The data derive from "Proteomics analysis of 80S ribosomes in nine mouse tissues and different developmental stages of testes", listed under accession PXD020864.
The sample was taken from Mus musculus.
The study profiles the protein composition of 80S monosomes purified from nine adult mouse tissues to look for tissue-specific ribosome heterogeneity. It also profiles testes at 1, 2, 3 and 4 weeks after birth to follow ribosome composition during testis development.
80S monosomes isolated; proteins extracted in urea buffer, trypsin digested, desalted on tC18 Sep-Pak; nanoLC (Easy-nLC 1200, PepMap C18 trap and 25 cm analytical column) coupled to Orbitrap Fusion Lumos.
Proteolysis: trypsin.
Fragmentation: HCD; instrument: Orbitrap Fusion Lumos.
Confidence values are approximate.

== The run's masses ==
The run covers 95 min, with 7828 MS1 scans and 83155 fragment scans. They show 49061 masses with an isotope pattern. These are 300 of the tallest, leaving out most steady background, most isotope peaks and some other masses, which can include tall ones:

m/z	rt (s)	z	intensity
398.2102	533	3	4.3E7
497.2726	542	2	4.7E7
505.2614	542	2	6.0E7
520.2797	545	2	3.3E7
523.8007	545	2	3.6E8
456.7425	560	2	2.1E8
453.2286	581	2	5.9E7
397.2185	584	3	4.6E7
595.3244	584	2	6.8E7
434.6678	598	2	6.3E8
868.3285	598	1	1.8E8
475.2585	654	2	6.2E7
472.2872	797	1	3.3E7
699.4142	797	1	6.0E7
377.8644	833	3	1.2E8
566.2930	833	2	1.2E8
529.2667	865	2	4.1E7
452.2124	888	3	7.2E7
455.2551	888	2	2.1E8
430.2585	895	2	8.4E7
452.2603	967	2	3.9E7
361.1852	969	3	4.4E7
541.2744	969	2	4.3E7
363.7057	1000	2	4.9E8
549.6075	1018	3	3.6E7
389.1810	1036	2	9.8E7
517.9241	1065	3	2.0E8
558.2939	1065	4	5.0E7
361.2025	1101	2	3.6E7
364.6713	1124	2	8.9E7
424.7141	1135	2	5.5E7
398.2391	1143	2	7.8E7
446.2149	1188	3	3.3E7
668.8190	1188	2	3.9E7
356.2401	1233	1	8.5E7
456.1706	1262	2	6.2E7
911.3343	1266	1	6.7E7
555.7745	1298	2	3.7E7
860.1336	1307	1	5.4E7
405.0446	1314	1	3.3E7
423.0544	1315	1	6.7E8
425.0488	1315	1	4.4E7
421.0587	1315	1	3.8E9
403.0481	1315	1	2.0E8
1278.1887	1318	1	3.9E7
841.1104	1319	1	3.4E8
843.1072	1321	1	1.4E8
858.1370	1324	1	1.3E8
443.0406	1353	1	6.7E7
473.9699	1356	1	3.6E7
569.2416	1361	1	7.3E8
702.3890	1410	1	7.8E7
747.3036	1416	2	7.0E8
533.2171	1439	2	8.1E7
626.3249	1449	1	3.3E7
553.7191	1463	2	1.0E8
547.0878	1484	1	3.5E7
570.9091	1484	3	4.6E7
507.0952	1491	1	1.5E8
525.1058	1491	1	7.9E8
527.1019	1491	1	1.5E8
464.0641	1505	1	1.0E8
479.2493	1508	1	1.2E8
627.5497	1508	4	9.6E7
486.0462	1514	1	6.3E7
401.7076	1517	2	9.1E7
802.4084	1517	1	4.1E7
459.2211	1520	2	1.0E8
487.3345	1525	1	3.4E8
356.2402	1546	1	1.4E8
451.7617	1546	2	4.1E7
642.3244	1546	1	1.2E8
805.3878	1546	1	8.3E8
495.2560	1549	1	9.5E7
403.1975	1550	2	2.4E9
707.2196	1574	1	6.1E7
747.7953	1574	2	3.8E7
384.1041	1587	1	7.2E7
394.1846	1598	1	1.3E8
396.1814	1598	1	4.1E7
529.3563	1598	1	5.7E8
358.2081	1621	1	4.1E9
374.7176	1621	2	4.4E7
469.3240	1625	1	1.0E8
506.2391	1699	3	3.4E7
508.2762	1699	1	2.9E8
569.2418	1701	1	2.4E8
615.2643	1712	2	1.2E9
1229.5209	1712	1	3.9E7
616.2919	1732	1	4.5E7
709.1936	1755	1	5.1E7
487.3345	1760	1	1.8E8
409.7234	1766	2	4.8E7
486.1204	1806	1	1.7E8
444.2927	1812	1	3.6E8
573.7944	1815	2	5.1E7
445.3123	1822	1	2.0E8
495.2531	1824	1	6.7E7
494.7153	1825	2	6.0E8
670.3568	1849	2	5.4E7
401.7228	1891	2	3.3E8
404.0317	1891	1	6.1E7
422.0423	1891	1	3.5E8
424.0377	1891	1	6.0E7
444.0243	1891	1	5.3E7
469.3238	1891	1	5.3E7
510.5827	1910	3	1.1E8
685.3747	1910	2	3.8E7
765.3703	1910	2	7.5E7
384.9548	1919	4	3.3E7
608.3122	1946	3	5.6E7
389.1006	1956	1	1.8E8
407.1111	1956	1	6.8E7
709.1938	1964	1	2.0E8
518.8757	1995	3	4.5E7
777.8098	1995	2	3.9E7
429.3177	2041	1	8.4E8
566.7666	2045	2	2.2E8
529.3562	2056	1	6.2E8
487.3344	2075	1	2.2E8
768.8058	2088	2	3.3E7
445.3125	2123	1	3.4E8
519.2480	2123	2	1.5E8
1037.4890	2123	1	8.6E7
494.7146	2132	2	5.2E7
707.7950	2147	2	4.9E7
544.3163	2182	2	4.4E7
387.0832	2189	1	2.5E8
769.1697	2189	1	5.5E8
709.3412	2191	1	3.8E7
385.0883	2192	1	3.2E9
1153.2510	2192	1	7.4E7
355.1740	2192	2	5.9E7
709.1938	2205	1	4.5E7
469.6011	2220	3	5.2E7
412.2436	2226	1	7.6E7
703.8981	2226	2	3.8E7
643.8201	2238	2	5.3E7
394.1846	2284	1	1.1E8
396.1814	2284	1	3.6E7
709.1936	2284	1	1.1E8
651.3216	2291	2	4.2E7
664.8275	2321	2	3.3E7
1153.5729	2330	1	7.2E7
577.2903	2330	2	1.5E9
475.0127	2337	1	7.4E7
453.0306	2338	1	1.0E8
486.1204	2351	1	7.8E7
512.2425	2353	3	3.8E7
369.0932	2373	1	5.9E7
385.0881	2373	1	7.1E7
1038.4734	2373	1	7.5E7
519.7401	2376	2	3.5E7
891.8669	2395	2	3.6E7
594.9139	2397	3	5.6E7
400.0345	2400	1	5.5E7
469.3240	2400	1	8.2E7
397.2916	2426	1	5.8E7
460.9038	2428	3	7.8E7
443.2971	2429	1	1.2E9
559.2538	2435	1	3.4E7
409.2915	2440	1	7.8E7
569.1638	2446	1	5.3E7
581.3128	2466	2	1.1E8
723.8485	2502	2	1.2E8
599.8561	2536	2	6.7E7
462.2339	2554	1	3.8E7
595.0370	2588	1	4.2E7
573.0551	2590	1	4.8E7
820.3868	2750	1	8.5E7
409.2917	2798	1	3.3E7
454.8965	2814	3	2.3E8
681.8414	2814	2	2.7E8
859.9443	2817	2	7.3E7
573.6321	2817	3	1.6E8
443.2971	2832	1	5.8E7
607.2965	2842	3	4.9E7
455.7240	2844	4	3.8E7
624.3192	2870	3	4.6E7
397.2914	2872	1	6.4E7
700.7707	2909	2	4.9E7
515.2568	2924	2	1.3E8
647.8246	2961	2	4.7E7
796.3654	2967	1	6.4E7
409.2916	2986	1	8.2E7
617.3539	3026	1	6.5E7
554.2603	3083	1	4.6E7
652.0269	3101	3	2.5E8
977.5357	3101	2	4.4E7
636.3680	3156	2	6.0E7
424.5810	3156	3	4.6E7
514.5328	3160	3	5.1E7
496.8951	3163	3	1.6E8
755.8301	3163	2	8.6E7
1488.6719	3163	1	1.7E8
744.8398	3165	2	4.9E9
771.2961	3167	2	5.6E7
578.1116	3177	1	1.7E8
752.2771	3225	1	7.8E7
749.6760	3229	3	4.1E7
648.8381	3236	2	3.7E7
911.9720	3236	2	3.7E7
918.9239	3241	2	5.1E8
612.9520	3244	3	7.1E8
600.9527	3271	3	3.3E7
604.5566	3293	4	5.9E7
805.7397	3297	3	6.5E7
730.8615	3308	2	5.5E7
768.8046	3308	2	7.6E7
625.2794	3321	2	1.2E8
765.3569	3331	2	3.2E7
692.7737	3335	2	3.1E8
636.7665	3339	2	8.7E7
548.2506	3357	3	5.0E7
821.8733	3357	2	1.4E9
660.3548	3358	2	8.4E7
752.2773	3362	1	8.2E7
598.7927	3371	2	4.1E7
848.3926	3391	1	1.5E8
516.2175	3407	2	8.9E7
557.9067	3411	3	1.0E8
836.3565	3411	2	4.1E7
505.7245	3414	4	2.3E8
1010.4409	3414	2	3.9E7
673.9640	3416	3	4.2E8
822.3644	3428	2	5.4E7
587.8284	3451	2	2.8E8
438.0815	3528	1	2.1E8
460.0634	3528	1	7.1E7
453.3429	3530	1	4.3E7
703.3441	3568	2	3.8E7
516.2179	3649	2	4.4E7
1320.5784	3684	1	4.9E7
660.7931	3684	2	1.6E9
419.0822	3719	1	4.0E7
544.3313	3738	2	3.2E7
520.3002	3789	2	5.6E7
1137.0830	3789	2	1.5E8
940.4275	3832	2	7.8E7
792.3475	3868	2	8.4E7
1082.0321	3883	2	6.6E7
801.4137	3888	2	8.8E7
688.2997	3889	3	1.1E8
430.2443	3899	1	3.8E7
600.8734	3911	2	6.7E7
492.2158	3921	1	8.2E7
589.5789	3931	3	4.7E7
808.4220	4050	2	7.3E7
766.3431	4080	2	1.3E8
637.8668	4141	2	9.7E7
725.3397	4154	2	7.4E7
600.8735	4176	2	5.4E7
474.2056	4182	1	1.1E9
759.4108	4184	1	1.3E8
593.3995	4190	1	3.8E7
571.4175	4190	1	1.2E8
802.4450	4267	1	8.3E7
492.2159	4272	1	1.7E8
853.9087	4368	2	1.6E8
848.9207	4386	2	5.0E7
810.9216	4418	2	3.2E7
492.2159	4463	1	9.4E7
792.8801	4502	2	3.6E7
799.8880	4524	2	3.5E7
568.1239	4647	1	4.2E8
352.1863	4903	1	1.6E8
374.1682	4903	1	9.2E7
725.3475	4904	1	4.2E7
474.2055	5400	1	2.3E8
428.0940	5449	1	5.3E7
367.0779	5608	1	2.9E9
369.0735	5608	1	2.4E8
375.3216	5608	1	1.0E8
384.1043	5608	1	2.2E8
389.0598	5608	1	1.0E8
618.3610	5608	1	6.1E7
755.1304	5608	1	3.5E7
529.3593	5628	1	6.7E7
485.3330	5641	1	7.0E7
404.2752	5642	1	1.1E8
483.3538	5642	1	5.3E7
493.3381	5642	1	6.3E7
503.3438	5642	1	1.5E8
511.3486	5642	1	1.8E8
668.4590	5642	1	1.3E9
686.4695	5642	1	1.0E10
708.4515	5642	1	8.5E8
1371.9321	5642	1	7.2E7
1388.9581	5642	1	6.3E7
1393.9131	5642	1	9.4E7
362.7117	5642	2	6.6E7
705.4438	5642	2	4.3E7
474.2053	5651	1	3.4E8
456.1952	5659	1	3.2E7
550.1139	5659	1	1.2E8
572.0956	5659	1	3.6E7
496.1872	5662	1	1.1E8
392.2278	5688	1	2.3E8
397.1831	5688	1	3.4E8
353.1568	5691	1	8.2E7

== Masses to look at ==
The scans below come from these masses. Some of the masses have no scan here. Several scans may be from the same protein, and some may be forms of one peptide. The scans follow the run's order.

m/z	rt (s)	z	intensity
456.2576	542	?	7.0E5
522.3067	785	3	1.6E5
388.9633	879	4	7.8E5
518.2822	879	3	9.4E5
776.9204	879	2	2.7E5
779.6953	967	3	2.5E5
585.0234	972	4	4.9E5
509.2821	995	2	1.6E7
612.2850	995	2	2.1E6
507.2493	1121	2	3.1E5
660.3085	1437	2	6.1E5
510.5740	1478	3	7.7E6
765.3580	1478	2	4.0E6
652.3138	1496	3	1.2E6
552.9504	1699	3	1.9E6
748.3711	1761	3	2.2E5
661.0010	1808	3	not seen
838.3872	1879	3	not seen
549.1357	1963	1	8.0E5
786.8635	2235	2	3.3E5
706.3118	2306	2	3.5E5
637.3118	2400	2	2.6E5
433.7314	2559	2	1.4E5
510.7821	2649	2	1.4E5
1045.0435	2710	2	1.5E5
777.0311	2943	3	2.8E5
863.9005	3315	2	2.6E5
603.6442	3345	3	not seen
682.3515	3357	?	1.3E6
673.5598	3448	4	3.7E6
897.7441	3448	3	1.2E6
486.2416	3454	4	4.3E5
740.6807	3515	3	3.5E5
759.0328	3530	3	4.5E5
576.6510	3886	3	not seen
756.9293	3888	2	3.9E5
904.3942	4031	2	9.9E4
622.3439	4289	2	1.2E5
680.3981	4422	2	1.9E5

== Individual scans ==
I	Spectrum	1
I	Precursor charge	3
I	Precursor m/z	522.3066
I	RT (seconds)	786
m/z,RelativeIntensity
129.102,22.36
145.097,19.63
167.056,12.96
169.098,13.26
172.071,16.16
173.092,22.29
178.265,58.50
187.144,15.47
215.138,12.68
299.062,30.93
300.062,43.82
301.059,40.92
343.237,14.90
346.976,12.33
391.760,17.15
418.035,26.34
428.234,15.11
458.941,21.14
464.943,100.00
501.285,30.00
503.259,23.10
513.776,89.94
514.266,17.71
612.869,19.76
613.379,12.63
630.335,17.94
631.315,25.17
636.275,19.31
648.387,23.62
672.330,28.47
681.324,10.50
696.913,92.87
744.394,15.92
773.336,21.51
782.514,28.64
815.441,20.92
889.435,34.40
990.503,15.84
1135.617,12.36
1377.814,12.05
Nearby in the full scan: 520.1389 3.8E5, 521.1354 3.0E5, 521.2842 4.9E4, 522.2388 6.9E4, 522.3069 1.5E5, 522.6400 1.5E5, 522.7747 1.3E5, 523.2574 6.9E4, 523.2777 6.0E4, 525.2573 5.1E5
Top hit: ATPAADGKAPLTKPVK
Assignment confidence: probable
Peak annotations:
| m/z | ion |
|---|---|
| 464.94 | y14(3+) |
| 696.91 | y14(2+) |
| 782.51 | y7 |
| 648.39 | y13(2+) |
| 129.10 | y1-18 |
| 173.09 | b2 |
| 612.87 | y12(2+) |
| 145.10 | a2 |
| 391.76 | y7(2+) |
| 343.24 | y3 |
Likely co-fragmented peptide: QTALQQEAR, 2+, precursor 522.77. Ions: y4 503.26, y5 631.32, y6 744.39, y7 815.44

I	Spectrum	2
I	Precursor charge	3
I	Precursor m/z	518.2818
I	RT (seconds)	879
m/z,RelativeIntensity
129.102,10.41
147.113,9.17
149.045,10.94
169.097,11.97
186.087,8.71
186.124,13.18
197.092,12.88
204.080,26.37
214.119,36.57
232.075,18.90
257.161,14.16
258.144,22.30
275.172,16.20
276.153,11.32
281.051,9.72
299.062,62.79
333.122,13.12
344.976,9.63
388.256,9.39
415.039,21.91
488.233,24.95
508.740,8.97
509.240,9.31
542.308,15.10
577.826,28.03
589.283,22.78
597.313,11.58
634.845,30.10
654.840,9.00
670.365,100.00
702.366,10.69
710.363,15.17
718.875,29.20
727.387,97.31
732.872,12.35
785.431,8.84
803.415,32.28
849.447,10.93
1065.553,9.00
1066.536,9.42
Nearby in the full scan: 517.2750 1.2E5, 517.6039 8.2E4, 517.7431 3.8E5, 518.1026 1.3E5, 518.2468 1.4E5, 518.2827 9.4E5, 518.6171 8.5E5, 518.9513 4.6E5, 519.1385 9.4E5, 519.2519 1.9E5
Top hit: VNANAAARPYHIQK
Assignment confidence: secure
Peak annotations:
| m/z | ion |
|---|---|
| 670.37 | y12(2+) |
| 727.39 | y13(2+) |
| 214.12 | b2 |
| 634.85 | y11(2+) |
| 718.88 | y13-17(2+) |
| 577.83 | y10(2+) |
| 258.14 | y2-17 |
| 275.17 | y2 |
| 542.31 | y9(2+) |
| 257.16 | a3 |
| 186.12 | a2 |
| 197.09 | b2-17 |
| 129.10 | y1-18 |
| 388.26 | y3 |
| 147.11 | y1 |
| 785.43 | y6 |
| 186.09 | int(NA) |
Likely co-fragmented peptide: C[+57.0215]ATITPDEK, 2+, precursor 517.74. Ions: b2 232.08, b3 333.12, y4 488.23, y5 589.28, y6 702.37, y7 803.42

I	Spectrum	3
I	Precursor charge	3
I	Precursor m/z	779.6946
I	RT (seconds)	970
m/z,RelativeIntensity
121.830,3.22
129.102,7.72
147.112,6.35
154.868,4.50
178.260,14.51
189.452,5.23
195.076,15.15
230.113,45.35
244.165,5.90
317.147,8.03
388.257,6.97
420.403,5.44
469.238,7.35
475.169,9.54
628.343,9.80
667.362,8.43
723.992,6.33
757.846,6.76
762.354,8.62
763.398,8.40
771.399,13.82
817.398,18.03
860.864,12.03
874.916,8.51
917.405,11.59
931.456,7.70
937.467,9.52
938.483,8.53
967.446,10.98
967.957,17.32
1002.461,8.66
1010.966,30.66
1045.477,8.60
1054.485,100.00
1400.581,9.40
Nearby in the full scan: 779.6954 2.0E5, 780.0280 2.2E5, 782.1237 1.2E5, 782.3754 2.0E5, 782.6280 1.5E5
Top hit: TQSSGQDGRPQEEPHAEDLQK
Assignment confidence: probable
Peak annotations:
| m/z | ion |
|---|---|
| 1054.49 | y19(2+) |
| 230.11 | b2 |
| 1010.97 | y18(2+) |
| 817.40 | y14(2+) |
| 967.96 | y17(2+) iso1 |
| 917.41 | b9 |
| 967.45 | y17(2+) |
| 937.47 | y8 |
| 1400.58 | b13 |
| 1002.46 | y18-17(2+) |
| 1045.48 | y19-18(2+) |
| 874.92 | y15(2+) |
| 317.15 | b3 |
| 129.10 | y1-18 |
| 469.24 | y8(2+) |
| 388.26 | y3 |
| 147.11 | y1 |

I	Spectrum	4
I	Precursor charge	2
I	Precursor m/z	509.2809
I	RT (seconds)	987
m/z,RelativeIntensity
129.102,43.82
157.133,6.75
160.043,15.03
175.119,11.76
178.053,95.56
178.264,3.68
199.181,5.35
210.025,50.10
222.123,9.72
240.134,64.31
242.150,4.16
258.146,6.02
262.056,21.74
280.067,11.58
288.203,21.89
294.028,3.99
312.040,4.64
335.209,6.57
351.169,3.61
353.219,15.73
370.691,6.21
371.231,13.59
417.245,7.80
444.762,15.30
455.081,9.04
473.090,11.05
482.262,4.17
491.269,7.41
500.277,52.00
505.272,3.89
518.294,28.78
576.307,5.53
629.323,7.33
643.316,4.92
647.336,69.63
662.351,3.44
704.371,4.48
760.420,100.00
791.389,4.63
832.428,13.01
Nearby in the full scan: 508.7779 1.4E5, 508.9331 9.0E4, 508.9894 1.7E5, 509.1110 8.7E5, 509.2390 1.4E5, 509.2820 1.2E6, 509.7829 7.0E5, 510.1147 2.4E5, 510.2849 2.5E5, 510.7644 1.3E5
Top hit: EKIETELR
Assignment confidence: probable
Peak annotations:
| m/z | ion |
|---|---|
| 760.42 | y6 |
| 647.34 | y5 |
| 240.13 | b2-18 |
| 500.28 | b4 |
| 518.29 | y4 |
| 288.20 | y2 |
| 353.22 | b3-18 |
| 444.76 | y7(2+) |
| 371.23 | b3 |
| 175.12 | y1 |
| 417.25 | y3 |
| 629.32 | y5-18 |
| 258.15 | b2 |
| 482.26 | b4-18 |

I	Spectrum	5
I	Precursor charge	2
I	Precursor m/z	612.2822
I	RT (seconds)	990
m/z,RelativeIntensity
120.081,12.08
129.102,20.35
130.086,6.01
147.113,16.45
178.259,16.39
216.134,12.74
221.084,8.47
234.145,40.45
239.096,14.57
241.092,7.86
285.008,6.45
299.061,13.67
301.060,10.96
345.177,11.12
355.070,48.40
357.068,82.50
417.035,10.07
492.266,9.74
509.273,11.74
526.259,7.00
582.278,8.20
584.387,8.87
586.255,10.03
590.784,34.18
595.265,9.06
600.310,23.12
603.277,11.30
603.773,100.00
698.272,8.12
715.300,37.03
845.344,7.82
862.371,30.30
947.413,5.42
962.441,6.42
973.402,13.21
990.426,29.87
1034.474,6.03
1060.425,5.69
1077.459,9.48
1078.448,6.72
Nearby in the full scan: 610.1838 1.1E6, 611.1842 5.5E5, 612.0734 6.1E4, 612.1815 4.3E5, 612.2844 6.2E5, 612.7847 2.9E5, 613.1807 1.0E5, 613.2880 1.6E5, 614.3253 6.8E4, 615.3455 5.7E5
Top hit: [+43.0058]-EREQEFQSK
Assignment confidence: favoured
Peak annotations:
| m/z | ion |
|---|---|
| 603.77 | precursor-17(2+) |
| 234.15 | y2 |
| 715.30 | b5 |
| 862.37 | b6 |
| 990.43 | b7 |
| 129.10 | y1-18 |
| 147.11 | y1 |
| 973.40 | b7-17 |
| 216.13 | y2-18 |
| 120.08 | immonium F |
| 509.27 | y4 |
| 603.28 | precursor-18(2+) |
| 345.18 | y3-17 |
| 586.26 | b4 |
| 1077.46 | b8 |
| 698.27 | b5-17 |
| 845.34 | b6-17 |
| 526.26 | y8(2+) |
| 1034.47 | y8-17 |
| 130.09 | y1-17 |
| 1060.43 | b8-17 |

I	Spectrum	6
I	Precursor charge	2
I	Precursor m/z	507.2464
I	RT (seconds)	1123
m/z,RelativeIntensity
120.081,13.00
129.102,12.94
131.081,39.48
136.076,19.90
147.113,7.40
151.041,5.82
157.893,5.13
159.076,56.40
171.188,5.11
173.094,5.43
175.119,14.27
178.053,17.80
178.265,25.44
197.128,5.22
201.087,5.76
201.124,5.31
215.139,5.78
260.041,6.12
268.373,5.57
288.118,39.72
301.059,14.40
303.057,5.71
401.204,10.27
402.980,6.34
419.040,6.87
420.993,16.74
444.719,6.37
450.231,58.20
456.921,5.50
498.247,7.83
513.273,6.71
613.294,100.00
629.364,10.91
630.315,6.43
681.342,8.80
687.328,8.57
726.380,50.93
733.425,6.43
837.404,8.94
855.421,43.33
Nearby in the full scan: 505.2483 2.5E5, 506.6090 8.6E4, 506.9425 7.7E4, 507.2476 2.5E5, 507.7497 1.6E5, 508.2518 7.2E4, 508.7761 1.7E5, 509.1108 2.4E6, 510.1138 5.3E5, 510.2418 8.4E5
Top hit: SAELYSTSR
Assignment confidence: secure
Peak annotations:
| m/z | ion |
|---|---|
| 613.29 | y5 |
| 450.23 | y4 |
| 159.08 | b2 |
| 726.38 | y6 |
| 855.42 | y7 |
| 288.12 | b3 |
| 131.08 | a2 |
| 136.08 | immonium Y |
| 175.12 | y1 |
| 401.20 | b4 |
| 837.40 | y7-18 |
| 498.25 | precursor-18(2+) |
| 201.09 | int(AE) |
| 173.09 | int(AE-28) |

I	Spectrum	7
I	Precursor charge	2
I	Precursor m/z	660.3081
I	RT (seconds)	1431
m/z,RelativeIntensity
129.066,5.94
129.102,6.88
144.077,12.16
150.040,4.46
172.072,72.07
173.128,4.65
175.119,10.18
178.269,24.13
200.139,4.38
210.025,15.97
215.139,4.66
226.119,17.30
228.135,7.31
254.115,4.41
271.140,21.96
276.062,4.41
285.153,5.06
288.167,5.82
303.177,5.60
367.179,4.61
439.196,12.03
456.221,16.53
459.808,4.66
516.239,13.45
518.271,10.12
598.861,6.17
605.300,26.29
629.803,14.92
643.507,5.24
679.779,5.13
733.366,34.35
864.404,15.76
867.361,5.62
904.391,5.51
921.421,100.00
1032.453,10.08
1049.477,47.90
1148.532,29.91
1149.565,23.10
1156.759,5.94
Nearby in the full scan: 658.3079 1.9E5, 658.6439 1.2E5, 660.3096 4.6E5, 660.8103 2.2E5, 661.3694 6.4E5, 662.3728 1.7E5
Top hit: [+43.0058]-QVQGMQSSQQR
Assignment confidence: probable
Peak annotations:
| m/z | ion |
|---|---|
| 921.42 | y8 |
| 172.07 | b1 |
| 1049.48 | y9 |
| 733.37 | y6 |
| 605.30 | y5 |
| 271.14 | b2 |
| 456.22 | b4 |
| 864.40 | y7 |
| 516.24 | y9-18(2+) |
| 144.08 | a1 |
| 439.20 | b4-17 |
| 175.12 | y1 |
| 518.27 | y4 |
| 1032.45 | y9-17 |
| 228.14 | int(VQ) |
| 303.18 | y2 |
| 904.39 | y8-17 |
| 367.18 | y6(2+) |
| 254.12 | b2-17 |
| 200.14 | int(VQ-28) |

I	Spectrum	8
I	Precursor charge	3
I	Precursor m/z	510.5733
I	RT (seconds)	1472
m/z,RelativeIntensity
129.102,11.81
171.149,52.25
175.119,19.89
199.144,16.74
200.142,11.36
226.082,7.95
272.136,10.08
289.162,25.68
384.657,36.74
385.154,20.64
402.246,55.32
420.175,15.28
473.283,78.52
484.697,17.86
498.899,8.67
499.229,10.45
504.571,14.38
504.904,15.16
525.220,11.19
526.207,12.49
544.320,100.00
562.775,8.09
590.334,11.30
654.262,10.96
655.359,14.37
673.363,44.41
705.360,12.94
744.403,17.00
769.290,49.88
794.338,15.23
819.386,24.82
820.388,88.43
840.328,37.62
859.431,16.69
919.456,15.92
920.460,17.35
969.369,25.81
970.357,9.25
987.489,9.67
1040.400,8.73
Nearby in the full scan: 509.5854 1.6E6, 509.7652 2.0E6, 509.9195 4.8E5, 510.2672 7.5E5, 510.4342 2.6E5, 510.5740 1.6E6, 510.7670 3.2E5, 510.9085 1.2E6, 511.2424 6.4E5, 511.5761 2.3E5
Top hit: QNYHQDAEAAINR
Assignment confidence: secure
Peak annotations:
| m/z | ion |
|---|---|
| 544.32 | y5 |
| 473.28 | y4 |
| 402.25 | y3 |
| 769.29 | b6-17 |
| 673.36 | y6 |
| 840.33 | b7-17 |
| 384.66 | b6-18(2+) |
| 969.37 | b8-17 |
| 289.16 | y2 |
| 175.12 | y1 |
| 484.70 | b8-18(2+) |
| 744.40 | y7 |
| 859.43 | y8 |
| 420.18 | b7-18(2+) |
| 504.90 | precursor-17(3+) |
| 504.57 | precursor-18(3+) |
| 655.36 | y6-18 |
| 526.21 | b4-17 |
| 525.22 | b4-18 |
| 654.26 | b5-17 |
| 272.14 | y2-17 |
| 987.49 | y9 |
| 1040.40 | b9-17 |
| 562.78 | y10(2+) |
| 226.08 | b2-17 |

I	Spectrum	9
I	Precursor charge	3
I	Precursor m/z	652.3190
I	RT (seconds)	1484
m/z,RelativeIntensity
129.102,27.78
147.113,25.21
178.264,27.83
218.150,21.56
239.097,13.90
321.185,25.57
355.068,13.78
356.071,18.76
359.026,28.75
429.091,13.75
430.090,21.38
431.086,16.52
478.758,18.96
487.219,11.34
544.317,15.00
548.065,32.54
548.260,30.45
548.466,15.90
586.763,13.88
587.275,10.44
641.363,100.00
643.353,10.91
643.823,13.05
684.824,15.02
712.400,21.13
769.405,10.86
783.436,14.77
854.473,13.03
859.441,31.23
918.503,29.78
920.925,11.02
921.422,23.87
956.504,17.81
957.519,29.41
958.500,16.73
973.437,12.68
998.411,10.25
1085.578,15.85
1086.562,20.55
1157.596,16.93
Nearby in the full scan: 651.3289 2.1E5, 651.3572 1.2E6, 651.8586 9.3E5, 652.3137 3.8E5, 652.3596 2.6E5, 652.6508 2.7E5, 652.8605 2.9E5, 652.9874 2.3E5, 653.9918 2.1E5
Top hit: [+43.0058]-DTQAEKQEQAAAPGPAATK
Assignment confidence: outside chance
Lower-ranked matches: DTQAEK[+43.0058]QEQAAAPGPAATK, outside chance
Same sequence; the site is what is uncertain.
Peak annotations, taking the likeliest candidate:
| m/z | ion |
|---|---|
| 641.36 | y7 |
| 129.10 | y1-18 |
| 321.19 | y7(2+) |
| 147.11 | y1 |
| 712.40 | y8 |
| 783.44 | y9 |
| 586.76 | b10(2+) |
| 854.47 | y10 |
| 487.22 | b8(2+) |

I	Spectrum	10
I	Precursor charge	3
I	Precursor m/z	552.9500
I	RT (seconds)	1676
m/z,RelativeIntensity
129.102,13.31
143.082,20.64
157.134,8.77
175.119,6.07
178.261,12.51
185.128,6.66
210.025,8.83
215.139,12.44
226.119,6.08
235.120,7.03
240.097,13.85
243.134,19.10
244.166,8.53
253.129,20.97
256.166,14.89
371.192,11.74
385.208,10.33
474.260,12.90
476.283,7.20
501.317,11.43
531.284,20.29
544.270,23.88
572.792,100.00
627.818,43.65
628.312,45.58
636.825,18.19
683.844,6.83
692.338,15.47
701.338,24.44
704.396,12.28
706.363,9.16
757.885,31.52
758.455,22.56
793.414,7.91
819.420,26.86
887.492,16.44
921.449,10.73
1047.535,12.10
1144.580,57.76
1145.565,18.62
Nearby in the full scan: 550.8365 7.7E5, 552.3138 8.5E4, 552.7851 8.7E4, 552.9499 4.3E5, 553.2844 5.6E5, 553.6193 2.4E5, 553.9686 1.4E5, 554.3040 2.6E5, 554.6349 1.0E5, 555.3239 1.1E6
Top hit: AALEQPC[+57.0215]EGSLTRPK
Assignment confidence: secure
Peak annotations:
| m/z | ion |
|---|---|
| 572.79 | y10(2+) |
| 1144.58 | y10 |
| 628.31 | y11-17(2+) |
| 627.82 | y11-18(2+) |
| 757.89 | y13(2+) |
| 701.34 | y12(2+) |
| 758.46 | y7 |
| 143.08 | b2 |
| 243.13 | int(LE) |
| 636.83 | y11(2+) |
| 887.49 | y8 |
| 692.34 | y12-18(2+) |
| 256.17 | b3 |
| 129.10 | y1-18 |
| 215.14 | int(LT) |
| 1047.54 | y9 |
| 371.19 | int(LEQ) |
| 501.32 | y4 |
| 385.21 | b4 |
| 157.13 | int(AL-28) |
| 244.17 | y2 |
| 793.41 | y14(2+) |
| 185.13 | int(AL) |
| 226.12 | int(QP) |

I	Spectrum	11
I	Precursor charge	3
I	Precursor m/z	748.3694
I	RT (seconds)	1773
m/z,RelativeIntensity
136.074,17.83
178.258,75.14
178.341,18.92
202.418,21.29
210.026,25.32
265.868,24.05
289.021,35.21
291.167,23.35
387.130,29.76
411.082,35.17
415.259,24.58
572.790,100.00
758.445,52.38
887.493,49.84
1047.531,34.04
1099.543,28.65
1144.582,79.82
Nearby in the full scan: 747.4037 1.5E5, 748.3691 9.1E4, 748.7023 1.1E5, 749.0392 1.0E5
Relative to scan 10, the neutral mass is about 586.26 Da heavier. Shared peaks include scan 10's y7, y8, y9, y10 and y10(2+).
Top hit: EAEEKAALEQPC[+57.0215]EGSLTRPK
Assignment confidence: uncertain
Peak annotations:
| m/z | ion |
|---|---|
| 572.79 | y10(2+) |
| 1144.58 | y10 |
| 758.45 | y7 |
| 887.49 | y8 |
| 1047.53 | y9 |
| 1099.54 | b10 |

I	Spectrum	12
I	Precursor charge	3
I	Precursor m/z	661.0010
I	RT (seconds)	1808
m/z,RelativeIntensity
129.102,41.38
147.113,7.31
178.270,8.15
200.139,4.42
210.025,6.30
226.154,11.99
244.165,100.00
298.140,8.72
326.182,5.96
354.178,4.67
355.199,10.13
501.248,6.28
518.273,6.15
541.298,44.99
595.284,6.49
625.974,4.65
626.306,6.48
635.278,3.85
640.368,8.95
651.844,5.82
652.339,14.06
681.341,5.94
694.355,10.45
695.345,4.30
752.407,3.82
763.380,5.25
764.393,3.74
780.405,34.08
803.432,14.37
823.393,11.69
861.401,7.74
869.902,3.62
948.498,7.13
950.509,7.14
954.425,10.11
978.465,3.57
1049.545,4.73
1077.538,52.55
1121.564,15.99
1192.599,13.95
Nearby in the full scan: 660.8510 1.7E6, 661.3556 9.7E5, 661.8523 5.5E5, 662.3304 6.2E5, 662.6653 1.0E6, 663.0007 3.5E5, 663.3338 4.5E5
Top hit: LKQAKEEAQMEVEQYR selected as M+1
Assignment confidence: probable
Peak annotations:
| m/z | ion |
|---|---|
| 823.39 | y6 |
| 694.36 | y5 |
| 954.43 | y7 |
| 298.14 | y4(2+) |
| 861.40 | y14-17(2+) |
| 595.28 | y4 |
| 869.90 | y14(2+) |

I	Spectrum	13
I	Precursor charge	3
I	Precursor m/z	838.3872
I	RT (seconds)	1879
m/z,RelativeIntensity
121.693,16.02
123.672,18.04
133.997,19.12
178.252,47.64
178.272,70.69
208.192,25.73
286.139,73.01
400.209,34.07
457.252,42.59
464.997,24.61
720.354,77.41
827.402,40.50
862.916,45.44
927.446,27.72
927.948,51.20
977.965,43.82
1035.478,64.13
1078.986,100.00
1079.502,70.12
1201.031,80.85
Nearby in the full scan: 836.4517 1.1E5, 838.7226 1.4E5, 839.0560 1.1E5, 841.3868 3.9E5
Top hit: LGDASDTEAVDGERGTAANPEPANR
Assignment confidence: probable
Peak annotations:
| m/z | ion |
|---|---|
| 1078.99 | y21(2+) |
| 720.35 | y14(2+) |
| 286.14 | b3 |
| 1035.48 | y20(2+) |
| 927.95 | y18(2+) iso1 |
| 862.92 | y17(2+) |
| 977.97 | y19(2+) |
| 457.25 | y4 |
| 827.40 | y16(2+) |
| 927.45 | y18(2+) |

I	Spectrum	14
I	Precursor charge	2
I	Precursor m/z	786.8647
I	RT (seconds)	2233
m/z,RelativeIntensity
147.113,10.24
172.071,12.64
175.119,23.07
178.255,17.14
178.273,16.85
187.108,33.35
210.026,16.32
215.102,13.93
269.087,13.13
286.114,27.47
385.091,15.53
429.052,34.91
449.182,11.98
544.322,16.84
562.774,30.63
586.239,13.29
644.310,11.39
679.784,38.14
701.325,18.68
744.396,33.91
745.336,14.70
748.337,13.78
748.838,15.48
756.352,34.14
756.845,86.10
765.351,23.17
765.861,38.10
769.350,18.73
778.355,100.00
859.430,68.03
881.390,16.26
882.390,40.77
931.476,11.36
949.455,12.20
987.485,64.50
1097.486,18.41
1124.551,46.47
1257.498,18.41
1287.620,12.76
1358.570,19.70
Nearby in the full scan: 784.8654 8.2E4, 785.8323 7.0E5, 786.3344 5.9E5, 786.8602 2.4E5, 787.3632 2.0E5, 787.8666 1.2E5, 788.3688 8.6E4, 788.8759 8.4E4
Against scan 8, the neutral mass is about 43.02 Da heavier. Shared peaks include scan 8's y1, y5, y7, y8, y9 and y10(2+).
Top hit: [+43.0058]-QNYHQDAEAAINR
Assignment confidence: probable
Peak annotations:
| m/z | ion |
|---|---|
| 778.36 | precursor-17(2+) |
| 859.43 | y8 |
| 987.49 | y9 |
| 1124.55 | y10 |
| 744.40 | y7 |
| 562.77 | y10(2+) |
| 286.11 | b2 |
| 175.12 | y1 |
| 701.33 | y12(2+) |
| 544.32 | y5 |
| 586.24 | b4 |
| 269.09 | b2-17 |
| 1287.62 | y11 |
| 172.07 | b1 |
| 449.18 | b3 |
| 644.31 | y11(2+) |

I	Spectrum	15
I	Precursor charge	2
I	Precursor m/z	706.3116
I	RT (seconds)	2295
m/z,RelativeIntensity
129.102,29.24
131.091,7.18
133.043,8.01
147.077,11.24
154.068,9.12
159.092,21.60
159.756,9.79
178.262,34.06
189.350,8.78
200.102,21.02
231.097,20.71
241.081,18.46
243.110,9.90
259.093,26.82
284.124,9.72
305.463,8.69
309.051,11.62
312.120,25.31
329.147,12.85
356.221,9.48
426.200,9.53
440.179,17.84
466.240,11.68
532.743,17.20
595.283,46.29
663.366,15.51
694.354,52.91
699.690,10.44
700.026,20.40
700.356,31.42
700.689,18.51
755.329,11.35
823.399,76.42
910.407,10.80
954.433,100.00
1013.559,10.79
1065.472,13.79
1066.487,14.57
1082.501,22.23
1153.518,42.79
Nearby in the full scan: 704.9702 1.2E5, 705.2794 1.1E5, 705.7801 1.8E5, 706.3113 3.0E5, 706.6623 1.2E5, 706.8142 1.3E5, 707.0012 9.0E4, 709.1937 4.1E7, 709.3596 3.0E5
Top hit: EEAQMEVEQYR
Assignment confidence: secure
Peak annotations:
| m/z | ion |
|---|---|
| 954.43 | y7 |
| 823.40 | y6 |
| 694.35 | y5 |
| 595.28 | y4 |
| 1153.52 | y9 |
| 259.09 | b2 |
| 312.12 | b3-18 |
| 1082.50 | y8 |
| 200.10 | int(AQ) |
| 231.10 | a2 |
| 241.08 | b2-18 |
| 440.18 | b4-18 |
| 532.74 | y8-18(2+) |
| 1065.47 | y8-17 |
| 329.15 | int(EAQ) |
| 466.24 | y3 |

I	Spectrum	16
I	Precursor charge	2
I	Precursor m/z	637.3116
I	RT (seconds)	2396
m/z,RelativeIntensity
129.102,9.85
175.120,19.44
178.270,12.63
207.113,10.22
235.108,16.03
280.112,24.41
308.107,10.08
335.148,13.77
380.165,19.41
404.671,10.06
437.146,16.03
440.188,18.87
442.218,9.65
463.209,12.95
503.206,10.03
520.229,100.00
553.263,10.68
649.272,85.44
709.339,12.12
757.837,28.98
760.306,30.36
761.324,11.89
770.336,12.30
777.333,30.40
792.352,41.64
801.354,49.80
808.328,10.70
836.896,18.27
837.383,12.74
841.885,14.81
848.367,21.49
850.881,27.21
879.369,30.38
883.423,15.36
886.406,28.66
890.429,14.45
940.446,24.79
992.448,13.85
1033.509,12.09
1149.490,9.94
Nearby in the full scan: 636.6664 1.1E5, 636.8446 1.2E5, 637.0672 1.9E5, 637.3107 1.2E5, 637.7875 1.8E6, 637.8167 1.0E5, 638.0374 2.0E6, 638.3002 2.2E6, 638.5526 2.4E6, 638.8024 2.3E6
Top hit: SFVGPGEVDGPGR
Assignment confidence: probable
Peak annotations:
| m/z | ion |
|---|---|
| 940.45 | y10 |
| 175.12 | y1 |
| 235.11 | b2 |
| 883.42 | y9 |
| 207.11 | a2 |
| 442.22 | y9(2+) |

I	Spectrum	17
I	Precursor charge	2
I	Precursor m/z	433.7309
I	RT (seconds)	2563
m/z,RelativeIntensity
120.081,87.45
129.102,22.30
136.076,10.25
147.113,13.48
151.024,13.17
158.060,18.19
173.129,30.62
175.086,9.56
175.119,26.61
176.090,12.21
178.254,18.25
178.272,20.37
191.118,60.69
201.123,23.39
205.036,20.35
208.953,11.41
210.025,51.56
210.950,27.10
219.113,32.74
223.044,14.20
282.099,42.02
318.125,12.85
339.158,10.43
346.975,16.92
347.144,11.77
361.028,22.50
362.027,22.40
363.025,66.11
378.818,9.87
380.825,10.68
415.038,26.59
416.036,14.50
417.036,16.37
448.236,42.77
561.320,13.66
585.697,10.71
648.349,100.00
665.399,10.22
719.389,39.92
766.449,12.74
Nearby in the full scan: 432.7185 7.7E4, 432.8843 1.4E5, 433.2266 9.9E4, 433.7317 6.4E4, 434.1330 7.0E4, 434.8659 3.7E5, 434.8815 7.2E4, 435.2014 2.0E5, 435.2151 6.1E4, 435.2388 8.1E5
Top hit: FASILC[+57.0215]R
Assignment confidence: secure
Peak annotations:
| m/z | ion |
|---|---|
| 648.35 | y5 |
| 120.08 | immonium F |
| 191.12 | a2 |
| 448.24 | y3 |
| 719.39 | y6 |
| 219.11 | b2 |
| 173.13 | int(SI-28) |
| 175.12 | y1 |
| 201.12 | int(SI) |
| 561.32 | y4 |
| 318.13 | y2-17 |

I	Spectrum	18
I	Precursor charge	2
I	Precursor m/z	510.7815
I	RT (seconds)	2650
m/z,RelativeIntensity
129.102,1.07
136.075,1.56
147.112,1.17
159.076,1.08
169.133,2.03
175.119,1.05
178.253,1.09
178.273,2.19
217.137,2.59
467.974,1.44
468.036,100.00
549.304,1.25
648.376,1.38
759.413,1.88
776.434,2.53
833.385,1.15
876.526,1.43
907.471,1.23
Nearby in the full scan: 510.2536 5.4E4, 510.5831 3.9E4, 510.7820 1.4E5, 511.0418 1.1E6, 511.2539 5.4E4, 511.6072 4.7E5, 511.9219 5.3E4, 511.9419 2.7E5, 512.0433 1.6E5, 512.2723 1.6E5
Top hit: IMQVIAMSK
Assignment confidence: probable
Peak annotations:
| m/z | ion |
|---|---|
| 217.14 | a2 |
| 776.43 | y7 |
| 759.41 | y7-17 |
| 648.38 | y6 |
| 549.30 | y5 |
| 907.47 | y8 |
| 147.11 | y1 |
| 129.10 | y1-18 |

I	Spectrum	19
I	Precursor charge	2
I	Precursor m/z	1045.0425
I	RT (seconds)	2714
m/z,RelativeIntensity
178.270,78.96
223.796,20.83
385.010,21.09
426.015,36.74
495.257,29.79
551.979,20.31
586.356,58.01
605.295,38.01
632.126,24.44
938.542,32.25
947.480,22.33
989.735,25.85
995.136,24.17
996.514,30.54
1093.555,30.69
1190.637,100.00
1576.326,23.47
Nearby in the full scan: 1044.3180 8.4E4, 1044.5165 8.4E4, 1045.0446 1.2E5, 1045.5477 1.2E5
Top hit: GASPVTPSTTPPPPTDPQLTK
Assignment confidence: uncertain
Peak annotations:
| m/z | ion |
|---|---|
| 1190.64 | y11 |
| 586.36 | y5 |
| 605.30 | int(PPPPTD) |
| 1093.56 | b12 |
| 996.51 | b11 |
| 495.26 | b6-18 |

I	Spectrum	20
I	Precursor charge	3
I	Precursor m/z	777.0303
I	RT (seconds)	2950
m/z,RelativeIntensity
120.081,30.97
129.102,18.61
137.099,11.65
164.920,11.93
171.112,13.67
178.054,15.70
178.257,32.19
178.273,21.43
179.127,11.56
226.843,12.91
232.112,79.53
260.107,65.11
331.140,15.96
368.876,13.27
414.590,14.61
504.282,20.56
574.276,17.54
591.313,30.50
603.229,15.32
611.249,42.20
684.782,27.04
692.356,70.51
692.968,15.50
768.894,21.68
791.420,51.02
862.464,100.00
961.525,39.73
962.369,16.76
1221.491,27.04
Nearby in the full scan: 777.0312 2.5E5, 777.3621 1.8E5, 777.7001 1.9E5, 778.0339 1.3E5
Top hit: C[+57.0215]VASGKMDENEFVAVTSTNAAK
Assignment confidence: probable
Peak annotations:
| m/z | ion |
|---|---|
| 862.46 | y9 |
| 232.11 | a2 |
| 692.36 | y7 |
| 260.11 | b2 |
| 791.42 | y8 |
| 611.25 | b11(2+) |
| 961.53 | y10 |
| 120.08 | immonium F |
| 591.31 | y6 |
| 684.78 | b12(2+) |
| 1221.49 | b11 |
| 504.28 | y5 |
| 129.10 | y1-18 |
| 574.28 | y6-17 |
| 331.14 | b3 |
| 171.11 | int(VA) |

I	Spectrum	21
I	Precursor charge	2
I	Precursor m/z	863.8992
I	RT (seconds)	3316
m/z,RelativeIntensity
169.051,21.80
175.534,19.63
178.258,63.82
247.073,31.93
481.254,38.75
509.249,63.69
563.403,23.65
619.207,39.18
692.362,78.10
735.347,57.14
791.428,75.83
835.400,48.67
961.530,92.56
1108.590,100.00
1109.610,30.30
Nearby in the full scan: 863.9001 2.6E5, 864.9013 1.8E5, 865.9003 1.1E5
Against scan 20, the neutral mass is about 602.29 Da lighter. The peaks in common include scan 20's y7, y8 and y10. Moved by the same mass: scan 20's b11 to 619.21 (b5 here).
Top hit: MDENEFVAVTSTNAAK
Assignment confidence: probable
Peak annotations:
| m/z | ion |
|---|---|
| 1108.59 | y11 |
| 961.53 | y10 |
| 692.36 | y7 |
| 791.43 | y8 |
| 619.21 | b5 |
| 247.07 | b2 |

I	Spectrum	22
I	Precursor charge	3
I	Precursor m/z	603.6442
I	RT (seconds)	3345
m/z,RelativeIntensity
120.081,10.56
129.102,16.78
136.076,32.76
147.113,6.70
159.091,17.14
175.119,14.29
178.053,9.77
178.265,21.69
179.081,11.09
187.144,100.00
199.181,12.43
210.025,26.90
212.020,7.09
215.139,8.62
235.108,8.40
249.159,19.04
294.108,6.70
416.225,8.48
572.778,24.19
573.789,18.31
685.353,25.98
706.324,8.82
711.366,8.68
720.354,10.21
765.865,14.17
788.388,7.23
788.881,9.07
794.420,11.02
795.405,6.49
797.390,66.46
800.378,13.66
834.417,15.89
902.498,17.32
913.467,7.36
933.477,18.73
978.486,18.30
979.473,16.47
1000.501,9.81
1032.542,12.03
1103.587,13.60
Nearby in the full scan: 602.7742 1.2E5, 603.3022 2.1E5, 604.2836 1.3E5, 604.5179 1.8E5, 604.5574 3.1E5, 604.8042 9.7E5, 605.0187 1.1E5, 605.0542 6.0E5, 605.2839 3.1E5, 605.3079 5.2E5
Top hit: TIGDGNFAVVKEC[+57.0215]IER selected as M+1
Assignment confidence: probable
Peak annotations:
| m/z | ion |
|---|---|
| 187.14 | a2 |
| 797.39 | y14(2+) |
| 933.48 | y7 |
| 834.42 | y6 |
| 175.12 | y1 |
| 1103.59 | y9 |
| 1032.54 | y8 |
| 120.08 | immonium F |
| 788.88 | y14-17(2+) |
| 706.32 | y5 |
| 711.37 | y12(2+) |
| 215.14 | b2 |
| 788.39 | y14-18(2+) |

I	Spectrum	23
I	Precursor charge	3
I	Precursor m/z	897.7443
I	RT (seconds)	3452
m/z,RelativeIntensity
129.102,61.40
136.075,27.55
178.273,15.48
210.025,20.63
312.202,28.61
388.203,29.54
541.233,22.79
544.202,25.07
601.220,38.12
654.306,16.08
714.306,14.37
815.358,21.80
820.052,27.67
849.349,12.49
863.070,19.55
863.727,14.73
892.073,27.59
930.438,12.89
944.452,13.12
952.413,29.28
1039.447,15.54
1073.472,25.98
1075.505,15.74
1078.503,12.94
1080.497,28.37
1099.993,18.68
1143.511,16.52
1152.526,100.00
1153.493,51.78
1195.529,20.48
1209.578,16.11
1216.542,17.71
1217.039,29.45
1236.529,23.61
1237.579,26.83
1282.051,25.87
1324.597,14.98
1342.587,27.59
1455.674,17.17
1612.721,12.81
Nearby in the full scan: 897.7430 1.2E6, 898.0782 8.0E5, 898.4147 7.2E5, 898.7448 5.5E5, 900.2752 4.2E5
Top hit: KMGAPEAGMAEYLFDKHTLGHGDES
Assignment confidence: secure
Peak annotations:
| m/z | ion |
|---|---|
| 1152.53 | y21(2+) |
| 601.22 | y6 |
| 388.20 | b4 |
| 1217.04 | y23(2+) iso1 |
| 952.41 | y9 |
| 1080.50 | y10 |
| 892.07 | precursor-17(3+) |
| 1342.59 | y12 |
| 136.08 | immonium Y |
| 1073.47 | b11 |
| 1282.05 | y24(2+) |
| 544.20 | y5 |
| 1236.53 | b12 |
| 815.36 | y8 |
| 1195.53 | y11 |
| 1216.54 | y23(2+) |
| 1455.67 | y13 |
| 1143.51 | y21-18(2+) |
| 1039.45 | y19(2+) |
| 1324.60 | y12-18 |
| 714.31 | y7 |
| 944.45 | b10 |
| 930.44 | b17-17(2+) |

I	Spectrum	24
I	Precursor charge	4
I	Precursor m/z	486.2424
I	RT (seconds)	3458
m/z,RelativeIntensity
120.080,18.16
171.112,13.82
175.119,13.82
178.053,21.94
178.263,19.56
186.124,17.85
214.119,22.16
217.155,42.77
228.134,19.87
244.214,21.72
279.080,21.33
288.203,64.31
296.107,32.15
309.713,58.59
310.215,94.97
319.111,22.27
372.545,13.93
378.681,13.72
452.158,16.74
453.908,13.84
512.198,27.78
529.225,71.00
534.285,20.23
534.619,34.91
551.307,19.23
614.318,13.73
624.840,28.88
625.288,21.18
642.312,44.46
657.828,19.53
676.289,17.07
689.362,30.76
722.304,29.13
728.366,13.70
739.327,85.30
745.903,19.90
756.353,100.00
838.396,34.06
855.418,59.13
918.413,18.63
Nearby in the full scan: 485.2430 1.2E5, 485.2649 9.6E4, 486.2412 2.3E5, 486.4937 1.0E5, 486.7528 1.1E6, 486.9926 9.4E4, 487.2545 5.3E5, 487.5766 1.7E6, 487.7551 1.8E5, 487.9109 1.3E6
Top hit: C[+57.0215]YQLEFGRDLEKDIR
Assignment confidence: probable
Peak annotations:
| m/z | ion |
|---|---|
| 288.20 | y2 |
| 296.11 | a2 |
| 689.36 | y11(2+) |
| 624.84 | y10(2+) |
| 745.90 | y12(2+) |
| 551.31 | y9(2+) |
| 120.08 | immonium F |
| 452.16 | b3 |
| 175.12 | y1 |

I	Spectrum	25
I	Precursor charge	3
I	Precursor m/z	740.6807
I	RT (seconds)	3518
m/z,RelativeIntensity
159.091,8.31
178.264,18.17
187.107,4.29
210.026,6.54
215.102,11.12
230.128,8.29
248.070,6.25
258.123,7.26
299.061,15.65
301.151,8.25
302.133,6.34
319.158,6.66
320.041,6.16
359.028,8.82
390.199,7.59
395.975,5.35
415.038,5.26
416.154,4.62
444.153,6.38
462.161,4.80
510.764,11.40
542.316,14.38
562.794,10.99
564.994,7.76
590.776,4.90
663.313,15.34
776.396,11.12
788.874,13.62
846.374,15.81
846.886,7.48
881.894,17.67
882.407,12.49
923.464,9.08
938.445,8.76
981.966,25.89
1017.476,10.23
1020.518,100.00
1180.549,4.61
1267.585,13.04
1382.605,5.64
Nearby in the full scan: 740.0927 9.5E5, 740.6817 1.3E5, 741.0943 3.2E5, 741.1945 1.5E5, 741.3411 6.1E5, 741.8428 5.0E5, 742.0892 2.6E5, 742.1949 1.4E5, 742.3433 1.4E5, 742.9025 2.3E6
Top hit: WASLADSYSDAGLPEDGPGRR
Assignment confidence: probable
Peak annotations:
| m/z | ion |
|---|---|
| 981.97 | y19(2+) |
| 881.89 | y17(2+) |
| 846.37 | y16(2+) |
| 542.32 | y5 |
| 788.87 | y15(2+) |
| 562.79 | y11(2+) |
| 1017.48 | y20(2+) |
| 938.45 | y18(2+) |
| 159.09 | immonium W |
| 230.13 | a2 |
| 258.12 | b2 |
Likely co-fragmented peptide: VDSC[+57.0215]PFIC[+57.0215]LGGEK, 2+, precursor 741.34. Ions: b2 215.10, b3 302.13, y4 390.20, y6 663.31, y7 776.40, y8 923.46, y9 1020.52, y10 1180.55, y11 1267.59, y12 1382.61

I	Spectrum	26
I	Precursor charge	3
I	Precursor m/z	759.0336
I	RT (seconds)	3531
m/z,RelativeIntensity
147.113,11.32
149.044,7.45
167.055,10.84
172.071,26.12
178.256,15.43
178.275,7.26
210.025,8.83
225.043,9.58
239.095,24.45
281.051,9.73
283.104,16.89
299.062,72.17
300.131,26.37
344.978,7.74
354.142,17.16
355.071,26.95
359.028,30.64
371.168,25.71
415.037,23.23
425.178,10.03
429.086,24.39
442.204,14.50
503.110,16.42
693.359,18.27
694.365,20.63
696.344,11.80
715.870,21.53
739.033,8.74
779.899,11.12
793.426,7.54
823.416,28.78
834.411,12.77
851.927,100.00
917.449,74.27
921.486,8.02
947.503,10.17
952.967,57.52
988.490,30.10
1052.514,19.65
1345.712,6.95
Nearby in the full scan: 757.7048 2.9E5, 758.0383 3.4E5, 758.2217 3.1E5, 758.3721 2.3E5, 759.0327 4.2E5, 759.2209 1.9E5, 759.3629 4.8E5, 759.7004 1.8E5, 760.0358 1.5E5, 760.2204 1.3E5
Top hit: [+43.0058]-QQAAMGSQGNLSAEVEQATRR
Assignment confidence: outside chance
Peak annotations:
| m/z | ion |
|---|---|
| 851.93 | y16(2+) |
| 917.45 | y17(2+) |
| 952.97 | y18(2+) |
| 988.49 | y19(2+) |
| 823.42 | y15(2+) |
| 300.13 | b2 |
| 172.07 | b1 |
| 371.17 | b3 |
| 715.87 | y13(2+) |
| 1052.51 | y20(2+) |
| 354.14 | b3-17 |
| 283.10 | b2-17 |
| 442.20 | b4 |
| 779.90 | y14(2+) |
| 425.18 | b4-17 |

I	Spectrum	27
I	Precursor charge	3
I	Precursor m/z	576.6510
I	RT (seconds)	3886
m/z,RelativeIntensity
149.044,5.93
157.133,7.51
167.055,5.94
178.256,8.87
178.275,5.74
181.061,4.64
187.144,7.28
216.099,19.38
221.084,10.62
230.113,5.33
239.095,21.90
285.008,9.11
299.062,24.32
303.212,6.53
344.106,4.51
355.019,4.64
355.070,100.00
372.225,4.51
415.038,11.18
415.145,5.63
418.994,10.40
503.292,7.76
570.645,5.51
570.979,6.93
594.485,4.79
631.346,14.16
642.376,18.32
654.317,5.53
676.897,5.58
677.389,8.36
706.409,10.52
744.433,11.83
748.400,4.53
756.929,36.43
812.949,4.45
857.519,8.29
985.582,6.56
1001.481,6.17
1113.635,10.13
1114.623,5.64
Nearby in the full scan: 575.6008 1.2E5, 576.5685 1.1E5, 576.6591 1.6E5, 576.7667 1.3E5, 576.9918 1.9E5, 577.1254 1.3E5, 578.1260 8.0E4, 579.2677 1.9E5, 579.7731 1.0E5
Top hit: SQTQGIQQLLQAEKR
Assignment confidence: secure
Peak annotations:
| m/z | ion |
|---|---|
| 756.93 | y13(2+) |
| 216.10 | b2 |
| 642.38 | y11(2+) |
| 631.35 | y5 |
| 744.43 | y6 |
| 706.41 | y12(2+) |
| 1113.64 | y9 |
| 857.52 | y7 |
| 503.29 | y4 |
| 570.98 | precursor-17(3+) |
| 985.58 | y8 |
| 303.21 | y2 |
| 570.65 | precursor-18(3+) |
| 748.40 | y13-17(2+) |

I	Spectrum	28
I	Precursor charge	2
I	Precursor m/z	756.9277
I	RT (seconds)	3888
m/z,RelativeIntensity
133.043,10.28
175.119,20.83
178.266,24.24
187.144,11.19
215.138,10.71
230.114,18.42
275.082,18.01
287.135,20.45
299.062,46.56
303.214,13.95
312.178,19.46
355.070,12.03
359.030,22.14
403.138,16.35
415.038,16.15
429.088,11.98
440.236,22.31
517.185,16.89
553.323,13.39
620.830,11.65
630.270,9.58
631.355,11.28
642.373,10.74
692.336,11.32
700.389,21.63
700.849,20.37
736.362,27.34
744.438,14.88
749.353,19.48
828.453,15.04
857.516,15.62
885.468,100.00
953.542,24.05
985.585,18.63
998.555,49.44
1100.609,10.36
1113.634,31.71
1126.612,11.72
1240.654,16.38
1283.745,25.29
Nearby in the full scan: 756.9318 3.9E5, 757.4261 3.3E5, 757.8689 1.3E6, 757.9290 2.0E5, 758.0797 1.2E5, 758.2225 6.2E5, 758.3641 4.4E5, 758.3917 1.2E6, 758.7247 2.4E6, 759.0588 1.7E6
Against scan 27, the neutral mass is about 215.09 Da lighter. Recurring here: that scan's y2, y5, y6, y7, y8, y9 and y11(2+).
Top hit: TQGIQQLLQAEKR
Assignment confidence: secure
Peak annotations:
| m/z | ion |
|---|---|
| 1113.63 | y9 |
| 1283.75 | y11 |
| 175.12 | y1 |
| 287.14 | b3 |
| 985.59 | y8 |
| 230.11 | b2 |
| 857.52 | y7 |
| 744.44 | y6 |
| 303.21 | y2 |
| 631.36 | y5 |
| 642.37 | y11(2+) |

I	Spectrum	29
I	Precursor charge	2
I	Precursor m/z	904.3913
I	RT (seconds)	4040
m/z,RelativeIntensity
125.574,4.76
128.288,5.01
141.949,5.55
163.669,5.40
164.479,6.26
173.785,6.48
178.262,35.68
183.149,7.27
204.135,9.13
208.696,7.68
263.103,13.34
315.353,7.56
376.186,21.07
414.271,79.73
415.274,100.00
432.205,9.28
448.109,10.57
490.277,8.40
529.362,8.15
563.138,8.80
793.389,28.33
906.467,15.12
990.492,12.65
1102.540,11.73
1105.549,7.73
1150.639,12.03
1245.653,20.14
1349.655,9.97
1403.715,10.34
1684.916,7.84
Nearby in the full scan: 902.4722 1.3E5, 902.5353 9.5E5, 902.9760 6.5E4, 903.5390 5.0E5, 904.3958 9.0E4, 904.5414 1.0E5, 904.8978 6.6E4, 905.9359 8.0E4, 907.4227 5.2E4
Top hit: C[+57.0215]GDDDPLELPEGTSFR
Assignment confidence: probable
Peak annotations:
| m/z | ion |
|---|---|
| 793.39 | y7 |
| 1245.65 | y11 |
| 906.47 | y8 |
| 448.11 | b4 |
| 563.14 | b5 |

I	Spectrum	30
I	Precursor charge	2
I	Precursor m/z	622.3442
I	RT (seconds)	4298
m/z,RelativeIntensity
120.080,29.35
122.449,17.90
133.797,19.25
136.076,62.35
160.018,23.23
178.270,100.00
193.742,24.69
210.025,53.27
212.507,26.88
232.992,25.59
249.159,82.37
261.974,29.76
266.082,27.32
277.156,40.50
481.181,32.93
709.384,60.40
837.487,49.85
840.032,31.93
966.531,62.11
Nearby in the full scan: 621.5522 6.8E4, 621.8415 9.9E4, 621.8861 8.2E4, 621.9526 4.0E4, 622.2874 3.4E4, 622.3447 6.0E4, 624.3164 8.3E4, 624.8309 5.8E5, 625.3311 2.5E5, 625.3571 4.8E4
Top hit: no peptide assigned

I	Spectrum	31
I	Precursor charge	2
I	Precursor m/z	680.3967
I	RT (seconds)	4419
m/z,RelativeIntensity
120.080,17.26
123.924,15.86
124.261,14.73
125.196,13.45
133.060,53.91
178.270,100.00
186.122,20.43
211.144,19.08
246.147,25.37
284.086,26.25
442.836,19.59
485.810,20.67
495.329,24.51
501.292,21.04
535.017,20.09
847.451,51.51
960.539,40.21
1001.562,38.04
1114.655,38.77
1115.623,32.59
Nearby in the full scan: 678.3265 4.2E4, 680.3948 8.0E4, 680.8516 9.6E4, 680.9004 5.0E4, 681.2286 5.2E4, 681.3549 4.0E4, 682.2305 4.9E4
Top hit: GKVPITYLELLN
Assignment confidence: probable
Peak annotations:
| m/z | ion |
|---|---|
| 133.06 | y1 |
| 847.45 | y7-18 |
| 960.54 | y8-18 |
| 1114.66 | b10 |
| 1001.56 | b9 |
| 246.15 | y2 |
| 495.33 | b5 |
| 501.29 | b9(2+) |
| 186.12 | b2 |
| 211.14 | int(PI) |

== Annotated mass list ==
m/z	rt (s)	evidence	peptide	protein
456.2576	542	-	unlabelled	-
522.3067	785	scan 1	ATPAADGKAPLTKPVK	Cend1
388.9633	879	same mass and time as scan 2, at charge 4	VNANAAARPYHIQK	Acsbg1
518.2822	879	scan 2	VNANAAARPYHIQK	Acsbg1
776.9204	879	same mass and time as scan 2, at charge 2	VNANAAARPYHIQK	Acsbg1
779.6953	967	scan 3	TQSSGQDGRPQEEPHAEDLQK	Pip5k1c
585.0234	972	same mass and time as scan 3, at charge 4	TQSSGQDGRPQEEPHAEDLQK	Pip5k1c
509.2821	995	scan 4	EKIETELR	Ywhaz
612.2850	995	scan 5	[+43.0058]-EREQEFQSK (uncertain)	Atp6v1g2, if the peptide is right
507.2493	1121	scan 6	SAELYSTSR	Cep170b
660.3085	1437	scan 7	[+43.0058]-QVQGMQSSQQR	Atp6v1g2
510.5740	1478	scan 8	QNYHQDAEAAINR	Fth1
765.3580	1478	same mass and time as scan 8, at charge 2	QNYHQDAEAAINR	Fth1
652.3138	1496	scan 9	[+43.0058]-DTQAEKQEQAAAPGPAATK (only a guess)	Cend1, if the peptide is right
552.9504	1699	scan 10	AALEQPC[+57.0215]EGSLTRPK	Cplx2
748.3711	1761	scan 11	EAEEKAALEQPC[+57.0215]EGSLTRPK (uncertain)	Cplx2, if the peptide is right
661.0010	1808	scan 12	LKQAKEEAQMEVEQYR selected as M+1	Atp6v1g2
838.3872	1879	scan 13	LGDASDTEAVDGERGTAANPEPANR	Cep170b
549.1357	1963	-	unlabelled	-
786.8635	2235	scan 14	[+43.0058]-QNYHQDAEAAINR	Fth1
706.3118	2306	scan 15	EEAQMEVEQYR	Atp6v1g2
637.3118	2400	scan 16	SFVGPGEVDGPGR	Cep170b
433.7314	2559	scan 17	FASILC[+57.0215]R	Gba2
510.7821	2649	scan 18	IMQVIAMSK	Plppr4
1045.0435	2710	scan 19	GASPVTPSTTPPPPTDPQLTK (uncertain)	Cep170b, if the peptide is right
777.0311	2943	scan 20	C[+57.0215]VASGKMDENEFVAVTSTNAAK	Dpysl4
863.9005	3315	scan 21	MDENEFVAVTSTNAAK	Dpysl4
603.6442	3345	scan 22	TIGDGNFAVVKEC[+57.0215]IER selected as M+1	Dclk1
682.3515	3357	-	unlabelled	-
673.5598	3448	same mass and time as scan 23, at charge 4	KMGAPEAGMAEYLFDKHTLGHGDES	Fth1
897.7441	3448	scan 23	KMGAPEAGMAEYLFDKHTLGHGDES	Fth1
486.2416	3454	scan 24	C[+57.0215]YQLEFGRDLEKDIR	Anxa7
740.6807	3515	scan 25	WASLADSYSDAGLPEDGPGRR	Cep170b
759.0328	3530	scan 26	[+43.0058]-QQAAMGSQGNLSAEVEQATRR (only a guess)	Atp6v1g2, if the peptide is right
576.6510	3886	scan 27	SQTQGIQQLLQAEKR	Atp6v1g2
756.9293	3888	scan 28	TQGIQQLLQAEKR	Atp6v1g2
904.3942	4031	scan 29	C[+57.0215]GDDDPLELPEGTSFR	Purg
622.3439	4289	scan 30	unlabelled	-
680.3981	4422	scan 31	GKVPITYLELLN	Sh3glb1

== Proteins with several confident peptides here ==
- Scans 6, 13, 16 and 25: 4 peptides of Centrosomal protein of 170 kDa protein B (Cep170b, Q80U49). These scans cover residues 663-683, 802-814, 1118-1142 and 1186-1194 of its 1574 residues. Scan 19 may belong here too.
- Scans 7, 12, 15, 27 and 28: 5 peptides of V-type proton ATPase subunit G 2 (Atp6v1g2, Q9WTT4). These scans cover residues 3-17, 33-48 and 80-90 of its 118 residues. Scans 5 and 26 may belong here too.
- Scans 8, 14 and 23: 2 peptides of Ferritin heavy chain (Fth1, P09528). These scans cover residues 11-23 and 158-182 of its 182 residues.
- Scans 20 and 21: 2 peptides of Dihydropyrimidinase-related protein 4 (Dpysl4, O35098). These scans cover residues 369-390 of its 572 residues.